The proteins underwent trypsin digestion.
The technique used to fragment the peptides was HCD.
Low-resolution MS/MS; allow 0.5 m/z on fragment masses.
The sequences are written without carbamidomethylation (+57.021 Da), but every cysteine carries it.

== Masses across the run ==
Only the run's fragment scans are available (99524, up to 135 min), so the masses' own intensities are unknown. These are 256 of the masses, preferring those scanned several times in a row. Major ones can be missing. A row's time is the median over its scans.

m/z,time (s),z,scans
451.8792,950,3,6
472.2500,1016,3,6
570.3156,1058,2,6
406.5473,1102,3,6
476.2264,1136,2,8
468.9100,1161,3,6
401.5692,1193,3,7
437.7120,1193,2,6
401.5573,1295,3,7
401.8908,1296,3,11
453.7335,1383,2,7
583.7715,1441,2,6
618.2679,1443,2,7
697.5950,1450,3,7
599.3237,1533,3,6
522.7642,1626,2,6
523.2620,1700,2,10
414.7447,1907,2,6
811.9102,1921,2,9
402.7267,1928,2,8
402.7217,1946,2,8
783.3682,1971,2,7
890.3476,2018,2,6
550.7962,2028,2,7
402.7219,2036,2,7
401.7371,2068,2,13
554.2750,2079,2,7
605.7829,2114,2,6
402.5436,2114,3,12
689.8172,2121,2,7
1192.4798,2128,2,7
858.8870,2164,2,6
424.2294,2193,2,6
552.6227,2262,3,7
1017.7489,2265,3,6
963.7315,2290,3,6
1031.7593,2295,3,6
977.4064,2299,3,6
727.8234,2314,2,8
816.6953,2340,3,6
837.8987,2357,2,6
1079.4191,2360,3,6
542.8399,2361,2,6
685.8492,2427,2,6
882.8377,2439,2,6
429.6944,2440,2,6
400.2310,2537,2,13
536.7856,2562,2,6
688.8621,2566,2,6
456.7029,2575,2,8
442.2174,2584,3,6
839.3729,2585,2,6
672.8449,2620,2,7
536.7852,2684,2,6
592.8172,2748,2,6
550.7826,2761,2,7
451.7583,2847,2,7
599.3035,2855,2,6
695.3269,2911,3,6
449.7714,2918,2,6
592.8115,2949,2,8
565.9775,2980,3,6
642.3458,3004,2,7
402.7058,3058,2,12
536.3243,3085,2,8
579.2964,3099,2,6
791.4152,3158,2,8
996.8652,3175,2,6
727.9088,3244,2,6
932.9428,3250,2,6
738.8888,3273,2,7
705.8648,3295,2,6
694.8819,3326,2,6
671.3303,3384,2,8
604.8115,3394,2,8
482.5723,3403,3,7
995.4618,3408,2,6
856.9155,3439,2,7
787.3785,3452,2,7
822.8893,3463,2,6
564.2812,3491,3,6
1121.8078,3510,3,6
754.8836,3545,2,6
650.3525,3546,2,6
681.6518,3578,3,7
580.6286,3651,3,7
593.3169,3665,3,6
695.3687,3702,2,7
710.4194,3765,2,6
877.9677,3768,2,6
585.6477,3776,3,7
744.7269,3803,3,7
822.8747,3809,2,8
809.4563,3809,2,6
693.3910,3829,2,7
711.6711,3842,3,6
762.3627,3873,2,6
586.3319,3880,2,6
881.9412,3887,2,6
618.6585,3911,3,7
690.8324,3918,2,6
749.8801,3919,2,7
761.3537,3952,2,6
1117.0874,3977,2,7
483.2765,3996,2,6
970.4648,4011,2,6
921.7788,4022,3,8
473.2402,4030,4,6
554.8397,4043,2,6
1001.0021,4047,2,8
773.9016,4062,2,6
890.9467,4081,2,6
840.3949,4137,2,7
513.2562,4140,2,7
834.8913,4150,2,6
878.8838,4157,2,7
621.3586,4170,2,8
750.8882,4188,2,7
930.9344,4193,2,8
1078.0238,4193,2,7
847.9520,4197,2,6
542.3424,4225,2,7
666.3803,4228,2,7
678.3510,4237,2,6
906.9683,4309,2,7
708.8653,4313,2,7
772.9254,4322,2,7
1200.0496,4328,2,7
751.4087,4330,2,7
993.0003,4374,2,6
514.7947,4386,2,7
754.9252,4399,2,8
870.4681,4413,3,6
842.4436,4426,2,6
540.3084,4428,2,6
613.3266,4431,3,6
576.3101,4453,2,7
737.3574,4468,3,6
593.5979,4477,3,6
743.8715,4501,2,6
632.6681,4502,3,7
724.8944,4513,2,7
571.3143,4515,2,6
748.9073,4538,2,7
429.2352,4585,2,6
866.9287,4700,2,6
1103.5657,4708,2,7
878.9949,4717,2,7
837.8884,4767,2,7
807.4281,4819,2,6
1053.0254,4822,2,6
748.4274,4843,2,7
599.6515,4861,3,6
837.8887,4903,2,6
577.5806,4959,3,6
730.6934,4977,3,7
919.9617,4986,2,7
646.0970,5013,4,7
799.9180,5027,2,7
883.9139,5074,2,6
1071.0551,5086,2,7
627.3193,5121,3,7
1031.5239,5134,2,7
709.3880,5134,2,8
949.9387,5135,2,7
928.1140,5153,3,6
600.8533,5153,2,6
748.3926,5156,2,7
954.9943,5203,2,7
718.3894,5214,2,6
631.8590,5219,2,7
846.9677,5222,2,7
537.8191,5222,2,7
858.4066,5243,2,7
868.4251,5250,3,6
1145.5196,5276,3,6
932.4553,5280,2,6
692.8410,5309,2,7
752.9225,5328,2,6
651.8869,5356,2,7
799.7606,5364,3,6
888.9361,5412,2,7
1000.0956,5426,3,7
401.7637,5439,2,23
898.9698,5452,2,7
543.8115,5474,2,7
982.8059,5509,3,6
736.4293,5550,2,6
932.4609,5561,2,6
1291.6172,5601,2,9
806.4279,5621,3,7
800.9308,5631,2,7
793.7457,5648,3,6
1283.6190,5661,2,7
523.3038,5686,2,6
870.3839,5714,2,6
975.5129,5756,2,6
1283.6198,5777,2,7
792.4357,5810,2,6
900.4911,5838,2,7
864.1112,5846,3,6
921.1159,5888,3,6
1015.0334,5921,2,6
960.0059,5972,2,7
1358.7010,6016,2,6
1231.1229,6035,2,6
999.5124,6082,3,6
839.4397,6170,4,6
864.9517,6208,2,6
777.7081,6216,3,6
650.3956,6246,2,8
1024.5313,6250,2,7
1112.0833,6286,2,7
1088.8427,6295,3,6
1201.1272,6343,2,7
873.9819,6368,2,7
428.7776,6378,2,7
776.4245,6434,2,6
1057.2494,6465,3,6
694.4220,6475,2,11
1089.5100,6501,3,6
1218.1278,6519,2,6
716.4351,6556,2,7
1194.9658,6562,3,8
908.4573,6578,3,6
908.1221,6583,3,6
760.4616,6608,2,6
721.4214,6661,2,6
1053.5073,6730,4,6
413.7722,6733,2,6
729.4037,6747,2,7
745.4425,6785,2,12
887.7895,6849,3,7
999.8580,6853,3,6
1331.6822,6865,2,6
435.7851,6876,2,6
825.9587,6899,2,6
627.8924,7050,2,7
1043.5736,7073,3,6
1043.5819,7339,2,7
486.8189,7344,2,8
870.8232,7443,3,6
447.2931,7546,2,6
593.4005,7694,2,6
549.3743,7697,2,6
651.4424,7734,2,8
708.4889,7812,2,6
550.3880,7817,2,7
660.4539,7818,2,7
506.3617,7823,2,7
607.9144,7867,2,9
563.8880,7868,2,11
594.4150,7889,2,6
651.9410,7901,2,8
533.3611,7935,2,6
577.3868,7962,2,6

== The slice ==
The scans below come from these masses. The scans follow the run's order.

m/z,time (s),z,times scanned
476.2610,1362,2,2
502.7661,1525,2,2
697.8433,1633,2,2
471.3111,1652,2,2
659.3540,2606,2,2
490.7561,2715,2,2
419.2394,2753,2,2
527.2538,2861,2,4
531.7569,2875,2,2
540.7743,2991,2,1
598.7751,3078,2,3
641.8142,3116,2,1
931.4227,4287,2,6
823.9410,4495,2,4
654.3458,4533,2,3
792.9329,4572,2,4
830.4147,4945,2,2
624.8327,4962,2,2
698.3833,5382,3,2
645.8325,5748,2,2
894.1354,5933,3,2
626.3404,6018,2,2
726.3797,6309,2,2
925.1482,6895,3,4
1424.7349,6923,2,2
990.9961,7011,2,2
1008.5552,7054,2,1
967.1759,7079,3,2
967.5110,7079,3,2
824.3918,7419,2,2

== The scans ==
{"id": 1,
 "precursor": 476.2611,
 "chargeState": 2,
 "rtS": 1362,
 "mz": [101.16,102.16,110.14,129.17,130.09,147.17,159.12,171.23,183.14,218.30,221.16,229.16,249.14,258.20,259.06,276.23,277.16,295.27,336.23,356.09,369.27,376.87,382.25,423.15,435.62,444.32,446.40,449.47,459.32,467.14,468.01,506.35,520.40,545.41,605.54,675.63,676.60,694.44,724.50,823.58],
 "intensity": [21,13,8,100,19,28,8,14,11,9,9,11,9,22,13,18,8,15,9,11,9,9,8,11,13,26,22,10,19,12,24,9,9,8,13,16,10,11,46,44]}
Suggested sequence: KVYDGIEK
Posterior probability: 99%
Identified fragments: {"y1 +K": 147.17, "y2 +E": 276.23, "y4 +GI": 446.40, "y6 +YD": 724.50, "y7 +V": 823.58, "b4": 506.35, "y1-H2O": 129.17, "b5-H2O": 545.41, "a1": 101.16}

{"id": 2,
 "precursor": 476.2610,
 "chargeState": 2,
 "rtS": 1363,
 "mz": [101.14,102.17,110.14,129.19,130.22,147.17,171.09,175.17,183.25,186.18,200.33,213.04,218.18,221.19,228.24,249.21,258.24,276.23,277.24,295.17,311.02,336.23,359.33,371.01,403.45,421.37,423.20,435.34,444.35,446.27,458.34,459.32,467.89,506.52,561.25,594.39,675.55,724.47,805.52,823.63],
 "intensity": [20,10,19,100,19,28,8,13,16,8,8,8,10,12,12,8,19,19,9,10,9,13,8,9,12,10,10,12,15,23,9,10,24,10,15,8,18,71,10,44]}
The same precursor as scan 1 and at about the same time. The peaks in common include that scan's b4, y1, y2, y4, y6 and y7.
Suggested sequence: KVYDGIEK
Posterior probability: 99%
Identified fragments: {"y1 +K": 147.17, "y2 +E": 276.23, "y4 +GI": 446.27, "y5 +D": 561.25, "y6 +Y": 724.47, "y7 +V": 823.63, "b2 +KV": 228.24, "b4 +YD": 506.52, "b7 +GIE": 805.52, "y1-H2O": 129.19, "y2-H2O": 258.24, "a1": 101.14, "a2": 200.33, "b7++ or y7-H2O++": 403.45}

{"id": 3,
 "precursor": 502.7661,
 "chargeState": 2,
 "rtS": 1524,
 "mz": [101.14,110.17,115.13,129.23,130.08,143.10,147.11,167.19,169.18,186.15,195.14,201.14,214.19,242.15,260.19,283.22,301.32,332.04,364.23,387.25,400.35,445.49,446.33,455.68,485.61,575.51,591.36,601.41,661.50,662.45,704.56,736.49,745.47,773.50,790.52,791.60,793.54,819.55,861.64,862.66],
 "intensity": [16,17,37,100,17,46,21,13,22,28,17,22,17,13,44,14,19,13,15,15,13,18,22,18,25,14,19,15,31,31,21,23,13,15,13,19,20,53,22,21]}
Suggested sequence: GKDLSEDLK
Posterior probability: 99%
Identified fragments: {"y1 +K": 147.11, "y2 +L": 260.19, "y5 +SED": 591.36, "y6 +L": 704.56, "y7 +D": 819.55, "b2 +GK": 186.15, "b3 +D": 301.32, "b7": 745.47, "y1-H2O": 129.23, "b2-NH3": 169.18, "b3-H2O": 283.22}

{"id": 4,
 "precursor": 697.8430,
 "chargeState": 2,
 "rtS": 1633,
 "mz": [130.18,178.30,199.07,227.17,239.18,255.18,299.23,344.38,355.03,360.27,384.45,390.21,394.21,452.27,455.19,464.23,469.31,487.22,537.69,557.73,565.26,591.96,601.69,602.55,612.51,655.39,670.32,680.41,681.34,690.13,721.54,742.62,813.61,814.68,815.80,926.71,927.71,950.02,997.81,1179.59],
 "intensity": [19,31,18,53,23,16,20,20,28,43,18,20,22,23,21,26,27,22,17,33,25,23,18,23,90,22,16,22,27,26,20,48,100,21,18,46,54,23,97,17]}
Suggested sequence: GNPEALASASHGAGR
Posterior probability: 99%
Identified fragments: {"y4": 360.27, "y7 +ASH": 655.39, "y8 +S": 742.62, "y9 +A": 813.61, "y10 +L": 926.71, "y10++": 464.23, "y11 +A": 997.81, "y13++ +PE": 612.51, "b5": 469.31, "b5-NH3": 452.27, "b6-NH3": 565.26, "y9 isotope": 814.68}

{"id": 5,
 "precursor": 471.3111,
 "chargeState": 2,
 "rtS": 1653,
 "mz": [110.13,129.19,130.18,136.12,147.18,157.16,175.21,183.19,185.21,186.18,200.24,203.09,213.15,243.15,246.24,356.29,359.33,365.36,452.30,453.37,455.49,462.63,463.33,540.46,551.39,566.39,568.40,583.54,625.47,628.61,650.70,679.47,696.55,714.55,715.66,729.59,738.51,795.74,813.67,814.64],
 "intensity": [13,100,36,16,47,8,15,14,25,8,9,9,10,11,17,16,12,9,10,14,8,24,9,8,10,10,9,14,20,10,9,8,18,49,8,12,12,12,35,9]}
Suggested sequence: KVGNAILVK
Posterior probability: 99%
Identified fragments: {"y1 +K": 147.18, "y2 +V": 246.24, "y3 +L": 359.33, "y7": 714.55, "y8 +V": 813.67, "b6": 583.54, "b7 +L": 696.55, "b8 +V": 795.74, "y1-H2O": 129.19, "y4-NH3": 455.49, "b5-H2O": 452.30, "b5-NH3": 453.37, "b6-NH3": 566.39, "b7-NH3": 679.47, "a2": 200.24, "prec-H2O++": 462.63, "y7 isotope": 715.66, "y8 isotope": 814.64}

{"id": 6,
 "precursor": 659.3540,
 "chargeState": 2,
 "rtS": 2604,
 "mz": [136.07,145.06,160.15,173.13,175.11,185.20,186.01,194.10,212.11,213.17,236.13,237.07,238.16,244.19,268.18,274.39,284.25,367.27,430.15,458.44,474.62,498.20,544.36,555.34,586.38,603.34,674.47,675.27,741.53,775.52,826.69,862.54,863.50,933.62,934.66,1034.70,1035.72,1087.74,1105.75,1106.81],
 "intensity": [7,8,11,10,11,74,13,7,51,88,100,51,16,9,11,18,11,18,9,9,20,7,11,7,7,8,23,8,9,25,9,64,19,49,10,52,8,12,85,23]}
Suggested sequence: QEVKTSNGVVEK
Posterior probability: 60%
Identified fragments: none

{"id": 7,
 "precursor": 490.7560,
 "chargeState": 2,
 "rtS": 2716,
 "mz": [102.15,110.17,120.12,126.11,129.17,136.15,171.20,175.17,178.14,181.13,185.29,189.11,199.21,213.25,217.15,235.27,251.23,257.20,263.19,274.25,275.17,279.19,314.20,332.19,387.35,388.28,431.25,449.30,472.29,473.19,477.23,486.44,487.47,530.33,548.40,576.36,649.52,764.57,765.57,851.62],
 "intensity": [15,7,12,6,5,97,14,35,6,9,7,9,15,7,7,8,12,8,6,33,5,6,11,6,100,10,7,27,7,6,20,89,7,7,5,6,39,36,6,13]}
Suggested sequence: ESDYVIVR
Posterior probability: 99%
Identified fragments: {"y1 +R": 175.17, "y2 +V": 274.25, "y3 +I": 387.35, "y4 +V": 486.44, "y5 +Y": 649.52, "y6 +D": 764.57, "y7 +S": 851.62, "b2 +ES": 217.15, "b3 +D": 332.19, "y2-NH3": 257.20, "b2-H2O": 199.21, "b3-H2O": 314.20, "b4-H2O": 477.23, "b5-H2O": 576.36, "a1": 102.15, "a2": 189.11, "imm Y": 136.15, "y3 isotope": 388.28, "y4 isotope": 487.47, "y6 isotope": 765.57}

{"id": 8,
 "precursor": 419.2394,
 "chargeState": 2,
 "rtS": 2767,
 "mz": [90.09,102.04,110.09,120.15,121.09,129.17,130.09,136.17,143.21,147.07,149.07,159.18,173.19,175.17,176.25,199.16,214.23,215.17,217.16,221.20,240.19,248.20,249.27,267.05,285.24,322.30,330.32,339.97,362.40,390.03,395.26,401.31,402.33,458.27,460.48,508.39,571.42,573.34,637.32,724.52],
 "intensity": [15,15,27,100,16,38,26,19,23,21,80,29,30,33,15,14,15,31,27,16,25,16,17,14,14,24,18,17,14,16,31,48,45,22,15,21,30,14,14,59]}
Suggested sequence: LSEIFTK
Posterior probability: 99%
Identified fragments: {"y1 +K": 147.07, "y2 +T": 248.20, "y3 +F": 395.26, "y4 +I": 508.39, "y5 +E": 637.32, "y6 +S": 724.52, "b3 +LSE": 330.32, "y1-H2O": 129.17, "a2": 173.19, "imm F": 120.15}

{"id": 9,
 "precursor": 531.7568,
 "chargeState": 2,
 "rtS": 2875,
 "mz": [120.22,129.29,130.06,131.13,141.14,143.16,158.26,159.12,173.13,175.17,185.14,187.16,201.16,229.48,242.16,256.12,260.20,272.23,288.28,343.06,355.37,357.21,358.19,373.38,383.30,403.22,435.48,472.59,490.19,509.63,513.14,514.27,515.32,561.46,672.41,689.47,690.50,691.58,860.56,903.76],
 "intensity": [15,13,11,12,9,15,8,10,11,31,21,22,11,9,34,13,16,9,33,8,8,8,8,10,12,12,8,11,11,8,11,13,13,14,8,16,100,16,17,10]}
Suggested sequence: DSGLSAEDLR
Posterior probability: 99%
Identified fragments: {"y2 +LR": 288.28, "y3 +D": 403.22, "y6 +SAE": 690.50, "y8 +GL": 860.56, "b3 +DSG": 260.20, "b4 +L": 373.38, "y1-NH3": 158.26, "y4-NH3": 515.32, "y6-H2O": 672.41, "b2-H2O": 185.14, "b3-H2O": 242.16, "y1 or a2": 175.17, "y6 isotope": 691.58}

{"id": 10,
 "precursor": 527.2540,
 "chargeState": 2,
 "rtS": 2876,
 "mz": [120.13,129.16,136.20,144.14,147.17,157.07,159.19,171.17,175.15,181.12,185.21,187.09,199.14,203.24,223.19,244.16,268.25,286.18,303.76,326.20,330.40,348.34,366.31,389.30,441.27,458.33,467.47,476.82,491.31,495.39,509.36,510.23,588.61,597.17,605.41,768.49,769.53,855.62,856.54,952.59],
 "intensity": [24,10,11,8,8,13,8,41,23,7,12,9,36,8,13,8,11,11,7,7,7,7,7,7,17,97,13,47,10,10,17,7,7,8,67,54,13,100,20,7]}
Suggested sequence: TPSYFPGER
Posterior probability: 99%
Identified fragments: {"y1 +R": 175.15, "y4 +PGE": 458.33, "y5 +F": 605.41, "y6 +Y": 768.49, "y7 +S": 855.62, "y8 +P": 952.59, "y8++": 476.82, "b2 +TP": 199.14, "b3 +S": 286.18, "y4-NH3": 441.27, "b2-H2O": 181.12, "b3-H2O": 268.25, "a2": 171.17, "imm F": 120.13, "imm Y": 136.20, "y6 isotope": 769.53, "y7 isotope": 856.54}

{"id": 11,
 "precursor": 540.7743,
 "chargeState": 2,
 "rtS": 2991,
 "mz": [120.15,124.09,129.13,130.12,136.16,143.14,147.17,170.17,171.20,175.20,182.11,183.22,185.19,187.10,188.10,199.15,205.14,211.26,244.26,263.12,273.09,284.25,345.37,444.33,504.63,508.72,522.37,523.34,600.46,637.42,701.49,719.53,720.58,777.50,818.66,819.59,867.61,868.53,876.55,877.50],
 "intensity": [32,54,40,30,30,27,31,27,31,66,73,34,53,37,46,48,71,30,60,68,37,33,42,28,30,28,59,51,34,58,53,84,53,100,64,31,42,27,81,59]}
Suggested sequence: DM[+15.9949]VFQVTPK
Posterior probability: 99%
Identified fragments: {"y1 +K": 147.17, "y2 +P": 244.26, "y3 +T": 345.37, "y4 +V": 444.33, "y6 +FQ": 719.53, "y7 +V": 818.66, "b2 +DM[+15.9949]": 263.12, "b5 +VFQ": 637.42, "imm F": 120.15, "y7 isotope": 819.59}

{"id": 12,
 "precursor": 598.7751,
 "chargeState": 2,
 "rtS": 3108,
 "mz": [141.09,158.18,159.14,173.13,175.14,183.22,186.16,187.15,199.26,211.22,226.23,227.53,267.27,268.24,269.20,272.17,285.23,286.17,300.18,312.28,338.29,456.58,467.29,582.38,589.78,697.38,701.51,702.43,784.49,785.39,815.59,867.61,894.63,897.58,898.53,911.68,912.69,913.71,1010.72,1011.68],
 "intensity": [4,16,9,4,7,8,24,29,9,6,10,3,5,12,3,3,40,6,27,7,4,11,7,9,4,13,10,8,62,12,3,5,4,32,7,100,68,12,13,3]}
Suggested sequence: GELLSDDEYR
Posterior probability: 99%
Identified fragments: {"y1 +R": 175.14, "y2 +Y": 338.29, "y3 +E": 467.29, "y4 +D": 582.38, "y5 +D": 697.38, "y6 +S": 784.49, "y7 +L": 897.58, "y8 +L": 1010.72, "b2 +GE": 187.15, "b3 +L": 300.18, "y1-NH3": 158.18, "a3": 272.17, "prec-H2O++": 589.78, "y6 isotope": 785.39, "y7 isotope": 898.53, "y8 isotope": 1011.68}

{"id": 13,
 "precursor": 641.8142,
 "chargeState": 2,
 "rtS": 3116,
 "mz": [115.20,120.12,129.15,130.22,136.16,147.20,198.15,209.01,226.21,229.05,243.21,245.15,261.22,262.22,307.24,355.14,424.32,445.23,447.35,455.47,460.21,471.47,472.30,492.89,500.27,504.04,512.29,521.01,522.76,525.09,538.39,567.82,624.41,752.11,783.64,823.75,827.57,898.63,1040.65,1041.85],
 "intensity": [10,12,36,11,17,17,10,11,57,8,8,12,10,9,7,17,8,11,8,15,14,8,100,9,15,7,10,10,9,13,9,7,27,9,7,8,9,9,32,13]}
Suggested sequence: KNPYFGEWNK
Posterior probability: 99%
Identified fragments: {"y1 +K": 147.20, "y2 +N": 261.22, "y3 +W": 447.35, "y7++": 472.30, "y8 +P": 1040.65, "y8++": 521.01, "y1-H2O": 129.15, "b2-NH3": 226.21, "imm F": 120.12, "imm Y": 136.16}

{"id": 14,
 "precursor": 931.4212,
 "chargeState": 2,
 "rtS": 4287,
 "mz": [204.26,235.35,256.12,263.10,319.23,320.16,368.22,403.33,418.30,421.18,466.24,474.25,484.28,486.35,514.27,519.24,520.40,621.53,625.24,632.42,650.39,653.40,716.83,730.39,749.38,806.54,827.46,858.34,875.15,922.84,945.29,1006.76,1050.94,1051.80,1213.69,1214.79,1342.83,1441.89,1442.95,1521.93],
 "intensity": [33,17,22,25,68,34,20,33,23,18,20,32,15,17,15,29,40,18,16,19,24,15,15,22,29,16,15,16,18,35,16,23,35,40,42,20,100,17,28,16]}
Suggested sequence: FDGTVEYDESSLTVN[+0.9840]GK
Posterior probability: 98%
Identified fragments: {"y2 +GK": 204.26, "y3 +N[+0.9840]": 319.23, "y4 +V": 418.30, "y5 +T": 519.24, "y6 +L": 632.42, "y8 +SS": 806.54, "y10 +DE": 1050.94, "y11 +Y": 1213.69, "y12 +E": 1342.83, "y13 +V": 1441.89, "y16++ +DGT": 858.34, "b2 +FD": 263.10, "b4 +GT": 421.18, "b5 +V": 520.40, "b4-H2O": 403.33, "a2": 235.35, "a6": 621.53, "prec-H2O++": 922.84, "y11 isotope": 1214.79}

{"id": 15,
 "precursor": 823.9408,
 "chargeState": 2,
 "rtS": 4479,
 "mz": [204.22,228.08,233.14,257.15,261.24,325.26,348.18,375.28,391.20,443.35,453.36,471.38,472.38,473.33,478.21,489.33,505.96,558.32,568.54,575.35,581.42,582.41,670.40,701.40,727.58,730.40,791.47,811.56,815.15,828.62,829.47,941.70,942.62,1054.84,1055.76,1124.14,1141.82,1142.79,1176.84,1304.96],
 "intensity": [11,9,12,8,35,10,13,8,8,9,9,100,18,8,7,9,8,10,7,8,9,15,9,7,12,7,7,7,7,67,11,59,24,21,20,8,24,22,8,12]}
Suggested sequence: STGPYSLITQQPLGGK
Posterior probability: 99%
Identified fragments: {"y2 +GK": 204.22, "y3 +G": 261.24, "y5 +PL": 471.38, "y7 +QQ": 727.58, "y8 +T": 828.62, "y9 +I": 941.70, "y10 +L": 1054.84, "y11 +S": 1141.82, "y12 +Y": 1304.96, "y13++ +P": 701.40, "y14++ +G": 730.40, "b11": 1176.84, "y5-H2O": 453.36, "y6-H2O": 581.42, "y6-NH3": 582.41, "y8-NH3": 811.56, "b3-H2O": 228.08, "b4-H2O": 325.26, "b6-H2O": 575.35, "a5": 478.21, "a8": 791.47, "prec-H2O++": 815.15, "y5 isotope": 472.38, "y8 isotope": 829.47, "y9 isotope": 942.62, "y11 isotope": 1142.79}

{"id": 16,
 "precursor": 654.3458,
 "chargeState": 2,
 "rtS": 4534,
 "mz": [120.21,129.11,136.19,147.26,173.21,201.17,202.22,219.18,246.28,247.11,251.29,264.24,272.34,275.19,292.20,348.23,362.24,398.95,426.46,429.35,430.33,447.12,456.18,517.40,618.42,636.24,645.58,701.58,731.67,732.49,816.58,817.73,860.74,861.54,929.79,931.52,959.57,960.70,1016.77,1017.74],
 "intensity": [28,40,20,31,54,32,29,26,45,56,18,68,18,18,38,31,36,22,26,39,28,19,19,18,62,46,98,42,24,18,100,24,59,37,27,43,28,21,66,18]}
Suggested sequence: QYSIDEAAALVK
Posterior probability: 99%
Identified fragments: {"y1 +K": 147.26, "y2 +V": 246.28, "y7": 701.58, "y8 +D": 816.58, "y9 +I": 929.79, "y10 +S": 1016.77, "b2 +QY": 292.20, "b2-NH3": 275.19, "b3-NH3": 362.24, "b9-H2O": 931.52, "a2": 264.24, "prec-H2O++": 645.58, "imm Y": 136.19, "y8 isotope": 817.73, "y10 isotope": 1017.74}

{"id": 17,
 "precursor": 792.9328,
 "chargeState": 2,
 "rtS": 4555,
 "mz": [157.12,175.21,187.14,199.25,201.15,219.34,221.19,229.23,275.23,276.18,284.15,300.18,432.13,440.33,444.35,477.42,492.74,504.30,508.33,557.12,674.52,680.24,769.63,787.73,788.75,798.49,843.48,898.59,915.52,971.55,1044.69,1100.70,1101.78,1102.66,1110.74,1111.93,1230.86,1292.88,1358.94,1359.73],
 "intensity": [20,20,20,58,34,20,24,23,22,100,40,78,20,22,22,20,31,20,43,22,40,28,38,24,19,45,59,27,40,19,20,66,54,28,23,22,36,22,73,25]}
Suggested sequence: LIGAEGEQIGIIDTR
Posterior probability: 99%
Identified fragments: {"y1 +R": 175.21, "y2 +T": 276.18, "y4 +ID": 504.30, "y6 +GI": 674.52, "y7 +I": 787.73, "y8 +Q": 915.52, "y9 +E": 1044.69, "y11 +EG": 1230.86, "y13 +GA": 1358.94, "y13++": 680.24, "b3 +LIG": 284.15, "b8": 798.49, "y1-H2O": 157.12, "y8-NH3": 898.59, "b13-NH3": 1292.88, "a2": 199.25}

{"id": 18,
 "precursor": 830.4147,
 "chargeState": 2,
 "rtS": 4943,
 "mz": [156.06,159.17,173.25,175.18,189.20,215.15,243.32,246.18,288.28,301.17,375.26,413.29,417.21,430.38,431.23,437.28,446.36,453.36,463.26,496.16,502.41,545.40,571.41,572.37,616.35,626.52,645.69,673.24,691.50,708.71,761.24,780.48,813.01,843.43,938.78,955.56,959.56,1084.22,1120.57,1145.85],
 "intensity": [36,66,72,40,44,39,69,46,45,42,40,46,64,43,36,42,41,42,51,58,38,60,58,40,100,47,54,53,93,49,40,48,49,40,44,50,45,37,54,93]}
Suggested sequence: EITGNWEVDGLAVEK
Posterior probability: 90%
Identified fragments: {"y3 +VEK": 375.26, "y4 +A": 446.36, "y6 +GL": 616.35, "y9 +EVD": 959.56, "y10 +W": 1145.85, "b2 +EI": 243.32, "a2": 215.15, "imm W": 159.17}

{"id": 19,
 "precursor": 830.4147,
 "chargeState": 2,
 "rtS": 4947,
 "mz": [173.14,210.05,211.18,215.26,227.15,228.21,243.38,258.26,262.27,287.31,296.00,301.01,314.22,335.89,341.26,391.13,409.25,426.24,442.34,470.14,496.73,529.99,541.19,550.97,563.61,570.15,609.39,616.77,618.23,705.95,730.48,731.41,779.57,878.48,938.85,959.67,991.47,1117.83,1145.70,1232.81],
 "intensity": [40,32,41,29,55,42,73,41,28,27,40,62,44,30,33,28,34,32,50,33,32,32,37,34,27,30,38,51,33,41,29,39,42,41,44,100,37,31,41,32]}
The same precursor as scan 18 and at about the same time. Recurring here: that scan's b2, y9 and y10.
Suggested sequence: EITGNWEVDGLAVEK
Posterior probability: 90%
Identified fragments: {"y7": 731.41, "y9 +EV": 959.67, "y10 +W": 1145.70, "b2 +EI": 243.38, "a2": 215.26}

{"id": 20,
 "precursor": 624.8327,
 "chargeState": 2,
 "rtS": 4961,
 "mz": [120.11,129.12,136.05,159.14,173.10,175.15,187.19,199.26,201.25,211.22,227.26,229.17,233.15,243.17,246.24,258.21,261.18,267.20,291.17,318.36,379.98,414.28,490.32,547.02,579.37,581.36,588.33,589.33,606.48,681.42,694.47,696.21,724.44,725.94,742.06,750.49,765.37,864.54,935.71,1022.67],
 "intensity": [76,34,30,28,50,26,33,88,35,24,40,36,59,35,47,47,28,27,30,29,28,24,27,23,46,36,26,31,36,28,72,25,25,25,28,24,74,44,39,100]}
Suggested sequence: LLSAVADAFDAR
Posterior probability: 99%
Identified fragments: {"y1 +R": 175.15, "y2 +A": 246.24, "y5 +AFD": 579.37, "y6 +D": 694.47, "y7 +A": 765.37, "y8 +V": 864.54, "y9 +A": 935.71, "y10 +S": 1022.67, "b2 +LL": 227.26, "y4-H2O": 490.32, "a2": 199.26, "imm F": 120.11}

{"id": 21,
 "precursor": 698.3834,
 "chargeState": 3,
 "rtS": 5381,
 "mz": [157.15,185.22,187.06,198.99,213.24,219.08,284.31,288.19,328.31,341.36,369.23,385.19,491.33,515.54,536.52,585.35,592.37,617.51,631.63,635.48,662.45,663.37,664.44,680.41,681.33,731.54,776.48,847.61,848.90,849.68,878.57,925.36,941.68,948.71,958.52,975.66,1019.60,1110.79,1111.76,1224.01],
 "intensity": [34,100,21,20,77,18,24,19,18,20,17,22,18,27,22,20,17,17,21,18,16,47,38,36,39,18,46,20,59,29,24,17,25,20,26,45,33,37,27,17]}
Suggested sequence: LVAITGEDALTETDKLYLK
Posterior probability: 90%
Identified fragments: {"y4": 536.52, "y9": 1110.79, "y10 +L": 1224.01, "y15++": 848.90, "b2 +LV": 213.24, "b3 +A": 284.31, "a2": 185.22, "y9 isotope": 1111.76}

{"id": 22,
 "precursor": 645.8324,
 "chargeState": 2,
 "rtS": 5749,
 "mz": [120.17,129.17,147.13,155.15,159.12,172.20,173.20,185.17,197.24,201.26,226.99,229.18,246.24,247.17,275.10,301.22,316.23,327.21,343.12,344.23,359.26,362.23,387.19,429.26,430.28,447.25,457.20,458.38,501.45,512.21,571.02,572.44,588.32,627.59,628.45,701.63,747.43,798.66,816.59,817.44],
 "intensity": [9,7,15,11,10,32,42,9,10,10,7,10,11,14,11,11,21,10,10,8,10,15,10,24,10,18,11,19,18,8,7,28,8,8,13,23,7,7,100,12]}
Compared with scan 16, the neutral mass is about 17.03 Da lighter. Shared peaks include that scan's y1, y2, y7 and y8. Moved by the same mass: that scan's b2 to 275.10.
Suggested sequence: [-17.0265]-QYSIDEAAALVK
Posterior probability: 99%
Identified fragments: {"y1 +K": 147.13, "y2 +V": 246.24, "y3 +L": 359.26, "y5 +AA": 501.45, "y6 +A": 572.44, "y7 +E": 701.63, "y8 +D": 816.59, "b2 +[-17.0265]-QY": 275.10, "b3 +S": 362.23, "y1-H2O": 129.17, "y2-NH3": 229.18, "y8-H2O": 798.66, "b4-H2O": 457.20, "a2": 247.17, "a4": 447.25, "y8 isotope": 817.44}

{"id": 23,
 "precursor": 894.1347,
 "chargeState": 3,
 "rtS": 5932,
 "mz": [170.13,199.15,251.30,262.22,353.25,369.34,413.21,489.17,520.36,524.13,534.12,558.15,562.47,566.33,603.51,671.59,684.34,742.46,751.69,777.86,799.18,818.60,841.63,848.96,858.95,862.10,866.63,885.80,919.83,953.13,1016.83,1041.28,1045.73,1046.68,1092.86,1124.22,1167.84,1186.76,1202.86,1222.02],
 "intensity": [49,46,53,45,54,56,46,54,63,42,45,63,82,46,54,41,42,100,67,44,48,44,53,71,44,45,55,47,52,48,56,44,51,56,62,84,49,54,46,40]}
Suggested sequence: not identified

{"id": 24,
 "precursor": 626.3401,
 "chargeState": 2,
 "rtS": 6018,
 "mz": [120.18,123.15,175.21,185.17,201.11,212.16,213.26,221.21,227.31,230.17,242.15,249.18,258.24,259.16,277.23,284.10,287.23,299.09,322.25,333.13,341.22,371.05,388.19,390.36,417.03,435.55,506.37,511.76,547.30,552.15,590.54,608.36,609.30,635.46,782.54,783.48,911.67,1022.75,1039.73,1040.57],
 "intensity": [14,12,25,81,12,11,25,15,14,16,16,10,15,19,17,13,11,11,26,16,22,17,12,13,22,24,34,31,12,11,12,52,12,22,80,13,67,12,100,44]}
Suggested sequence: VIQEFEALFR
Posterior probability: 99%
Identified fragments: {"y1 +R": 175.21, "y2 +F": 322.25, "y4 +AL": 506.37, "y5 +E": 635.46, "y6 +F": 782.54, "y7 +E": 911.67, "y8 +Q": 1039.73, "b2 +VI": 213.26, "b3 +Q": 341.22, "a2": 185.17, "imm F": 120.18, "y6 isotope": 783.48, "y8 isotope": 1040.57}

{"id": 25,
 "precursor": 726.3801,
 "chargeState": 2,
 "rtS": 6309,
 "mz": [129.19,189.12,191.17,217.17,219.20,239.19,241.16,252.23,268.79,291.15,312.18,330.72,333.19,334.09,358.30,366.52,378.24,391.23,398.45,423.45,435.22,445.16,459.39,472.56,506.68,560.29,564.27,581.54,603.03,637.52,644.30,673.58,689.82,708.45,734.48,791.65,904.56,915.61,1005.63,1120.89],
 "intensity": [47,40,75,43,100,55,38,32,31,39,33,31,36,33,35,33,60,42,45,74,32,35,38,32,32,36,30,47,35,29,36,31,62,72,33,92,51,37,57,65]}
Suggested sequence: AFIDTLGGLWSSGK
Posterior probability: 99%
Identified fragments: {"y3 +SGK": 291.15, "y4 +S": 378.24, "y5 +W": 564.27, "y7 +GL": 734.48, "y8 +G": 791.65, "y9 +L": 904.56, "y10 +T": 1005.63, "b2 +AF": 219.20, "y1-H2O": 129.19, "a2": 191.17}

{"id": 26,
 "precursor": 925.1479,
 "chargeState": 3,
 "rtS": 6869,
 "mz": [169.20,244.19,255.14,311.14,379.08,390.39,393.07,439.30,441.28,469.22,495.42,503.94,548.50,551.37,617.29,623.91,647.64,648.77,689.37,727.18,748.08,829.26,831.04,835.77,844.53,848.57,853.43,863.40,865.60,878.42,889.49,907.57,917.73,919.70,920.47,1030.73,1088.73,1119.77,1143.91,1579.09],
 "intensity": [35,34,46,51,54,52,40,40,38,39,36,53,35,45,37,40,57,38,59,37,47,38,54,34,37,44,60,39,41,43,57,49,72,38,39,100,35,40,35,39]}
Suggested sequence: LVTYQTDAN[+0.9840]GQPVNQILVEAATDIAK
Posterior probability: 35%
Runners-up: LVTYQTDANGQPVN[+0.9840]QILVEAATDIAK [5%]
The fragments leave the site open.
Identified fragments under the best match: {"y7": 689.37, "y9 +VE": 917.73, "y10 +L": 1030.73, "y11 +I": 1143.91}

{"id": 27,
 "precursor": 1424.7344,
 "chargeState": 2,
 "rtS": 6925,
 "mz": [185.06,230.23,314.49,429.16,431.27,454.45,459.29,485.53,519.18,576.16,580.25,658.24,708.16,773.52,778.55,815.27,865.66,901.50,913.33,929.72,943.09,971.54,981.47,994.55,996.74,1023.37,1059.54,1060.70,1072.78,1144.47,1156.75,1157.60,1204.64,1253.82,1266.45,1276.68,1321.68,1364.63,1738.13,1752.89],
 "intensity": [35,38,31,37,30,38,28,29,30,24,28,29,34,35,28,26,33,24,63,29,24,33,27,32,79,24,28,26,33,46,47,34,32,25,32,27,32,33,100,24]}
Suggested sequence: LTEQLEQLGVPTVAVNPETYADVFSK
Posterior probability: 60%
Identified fragments: {"y9": 1059.54, "y10 +P": 1156.75, "y16": 1738.13, "b9-H2O": 994.55, "y10 isotope": 1157.60}

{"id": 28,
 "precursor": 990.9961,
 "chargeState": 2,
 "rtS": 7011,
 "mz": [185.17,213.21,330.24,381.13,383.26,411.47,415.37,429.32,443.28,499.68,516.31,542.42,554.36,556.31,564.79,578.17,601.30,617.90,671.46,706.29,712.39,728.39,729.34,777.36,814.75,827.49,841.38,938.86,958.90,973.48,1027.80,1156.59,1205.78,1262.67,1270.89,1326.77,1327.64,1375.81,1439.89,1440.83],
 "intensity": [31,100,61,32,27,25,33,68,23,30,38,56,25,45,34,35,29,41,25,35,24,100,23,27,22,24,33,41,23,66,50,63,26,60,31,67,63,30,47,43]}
Suggested sequence: VLTDILGLEDALGDM[+15.9949]DFK
Posterior probability: 99%
Identified fragments: {"y4": 556.31, "y5 +D": 671.46, "y6 +G": 728.39, "y7 +L": 841.38, "y10 +EDA": 1156.59, "y12 +GL": 1326.77, "y13 +L": 1439.89, "y14++ +I": 777.36, "b2 +VL": 213.21, "b4 +TD": 429.32, "b5 +I": 542.42, "b7 +LG": 712.39, "b4-H2O": 411.47, "a2": 185.17, "y6 isotope": 729.34, "y12 isotope": 1327.64, "y13 isotope": 1440.83}

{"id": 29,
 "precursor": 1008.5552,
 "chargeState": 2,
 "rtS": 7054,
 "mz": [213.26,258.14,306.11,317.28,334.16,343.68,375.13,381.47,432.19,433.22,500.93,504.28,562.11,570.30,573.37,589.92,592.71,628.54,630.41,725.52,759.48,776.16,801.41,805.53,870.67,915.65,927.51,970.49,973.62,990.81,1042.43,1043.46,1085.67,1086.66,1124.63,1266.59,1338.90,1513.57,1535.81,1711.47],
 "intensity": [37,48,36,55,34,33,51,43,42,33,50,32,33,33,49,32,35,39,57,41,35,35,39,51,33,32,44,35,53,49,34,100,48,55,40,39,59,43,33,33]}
Suggested sequence: unassigned

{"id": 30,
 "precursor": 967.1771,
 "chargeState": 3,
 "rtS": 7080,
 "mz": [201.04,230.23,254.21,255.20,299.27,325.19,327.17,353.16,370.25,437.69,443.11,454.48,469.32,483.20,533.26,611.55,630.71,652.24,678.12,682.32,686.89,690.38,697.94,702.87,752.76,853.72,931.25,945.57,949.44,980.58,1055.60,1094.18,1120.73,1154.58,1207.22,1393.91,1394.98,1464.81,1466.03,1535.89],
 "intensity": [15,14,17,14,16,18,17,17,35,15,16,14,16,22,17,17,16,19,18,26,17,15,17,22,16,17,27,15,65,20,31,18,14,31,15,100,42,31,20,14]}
Suggested sequence: AVQALQAIQGLIGTAAPAAVTTYGEEEAR
Posterior probability: 99%
Identified fragments: {"y6": 690.38, "y9 +TTY": 1055.60, "y10 +V": 1154.58, "y13 +PAA": 1393.91, "y14 +A": 1464.81, "y15 +A": 1535.89, "b3 +AVQ": 299.27, "b4 +A": 370.25, "b5 +L": 483.20, "b6 +Q": 611.55, "b7 +A": 682.32, "b10 +IQG": 980.58, "b4-NH3": 353.16, "y13 isotope": 1394.98}

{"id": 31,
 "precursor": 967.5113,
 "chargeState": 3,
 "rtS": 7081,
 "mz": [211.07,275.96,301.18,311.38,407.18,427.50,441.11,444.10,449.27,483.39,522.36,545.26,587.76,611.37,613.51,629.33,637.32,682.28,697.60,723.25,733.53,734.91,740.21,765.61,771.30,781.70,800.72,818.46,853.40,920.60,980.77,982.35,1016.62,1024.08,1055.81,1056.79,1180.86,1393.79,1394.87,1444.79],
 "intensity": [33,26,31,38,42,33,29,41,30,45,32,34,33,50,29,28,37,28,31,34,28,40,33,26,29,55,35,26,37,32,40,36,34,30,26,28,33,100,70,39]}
Suggested sequence: AVQALQAIQGLIGTAAPAAVTTYGEEEAR isolated at M+1
Posterior probability: 85%
Identified fragments: {"y7": 853.40, "y7++": 427.50, "y9 +TT": 1055.81, "y11++ +AV": 613.51, "y13 +PA": 1393.79, "y13++": 697.60, "b5": 483.39, "b6 +Q": 611.37, "b7 +A": 682.28, "b10 +IQG": 980.77, "b22++": 1024.08, "y13 isotope": 1394.87}

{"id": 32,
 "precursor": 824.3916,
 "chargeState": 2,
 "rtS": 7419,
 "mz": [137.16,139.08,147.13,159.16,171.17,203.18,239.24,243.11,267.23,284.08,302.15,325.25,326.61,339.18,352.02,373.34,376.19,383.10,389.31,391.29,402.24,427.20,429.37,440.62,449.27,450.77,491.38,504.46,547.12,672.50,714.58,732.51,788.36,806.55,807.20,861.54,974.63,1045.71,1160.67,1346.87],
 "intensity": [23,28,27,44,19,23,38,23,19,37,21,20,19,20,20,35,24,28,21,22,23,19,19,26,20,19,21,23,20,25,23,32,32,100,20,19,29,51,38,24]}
Suggested sequence: DSVWDALEEVIEDK
Posterior probability: 99%
Identified fragments: {"y1 +K": 147.13, "y3 +ED": 391.29, "y4 +I": 504.46, "y6 +EV": 732.51, "y7 +E": 861.54, "y8 +L": 974.63, "y9 +A": 1045.71, "y10 +D": 1160.67, "y11 +W": 1346.87, "b2 +DS": 203.18, "b3 +V": 302.15, "y3-H2O": 373.34, "b3-H2O": 284.08, "y6-H2O or y12-H2O++": 714.58, "imm W": 159.16}

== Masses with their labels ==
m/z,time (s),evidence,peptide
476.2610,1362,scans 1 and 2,KVYDGIEK
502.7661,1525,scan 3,GKDLSEDLK
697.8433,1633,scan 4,GNPEALASASHGAGR
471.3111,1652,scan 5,KVGNAILVK
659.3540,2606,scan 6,QEVKTSNGVVEK (uncertain)
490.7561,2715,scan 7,ESDYVIVR
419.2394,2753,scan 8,LSEIFTK
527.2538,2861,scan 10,TPSYFPGER
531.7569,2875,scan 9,DSGLSAEDLR
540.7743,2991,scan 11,DM[+15.9949]VFQVTPK
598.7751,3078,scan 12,GELLSDDEYR
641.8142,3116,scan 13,KNPYFGEWNK
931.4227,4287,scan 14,FDGTVEYDESSLTVN[+0.9840]GK
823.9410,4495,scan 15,STGPYSLITQQPLGGK
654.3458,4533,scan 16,QYSIDEAAALVK
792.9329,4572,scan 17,LIGAEGEQIGIIDTR
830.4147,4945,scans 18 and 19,EITGNWEVDGLAVEK
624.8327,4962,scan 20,LLSAVADAFDAR
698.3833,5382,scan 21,LVAITGEDALTETDKLYLK
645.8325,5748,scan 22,[-17.0265]-QYSIDEAAALVK
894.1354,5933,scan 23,unlabelled
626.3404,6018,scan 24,VIQEFEALFR
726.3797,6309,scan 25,AFIDTLGGLWSSGK
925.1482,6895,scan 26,LVTYQTDAN[+0.9840]GQPVNQILVEAATDIAK (only a guess)
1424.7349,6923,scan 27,LTEQLEQLGVPTVAVNPETYADVFSK (uncertain)
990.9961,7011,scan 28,VLTDILGLEDALGDM[+15.9949]DFK
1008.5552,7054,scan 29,unlabelled
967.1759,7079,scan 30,AVQALQAIQGLIGTAAPAAVTTYGEEEAR
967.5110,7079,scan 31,AVQALQAIQGLIGTAAPAAVTTYGEEEAR isolated at M+1
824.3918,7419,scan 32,DSVWDALEEVIEDK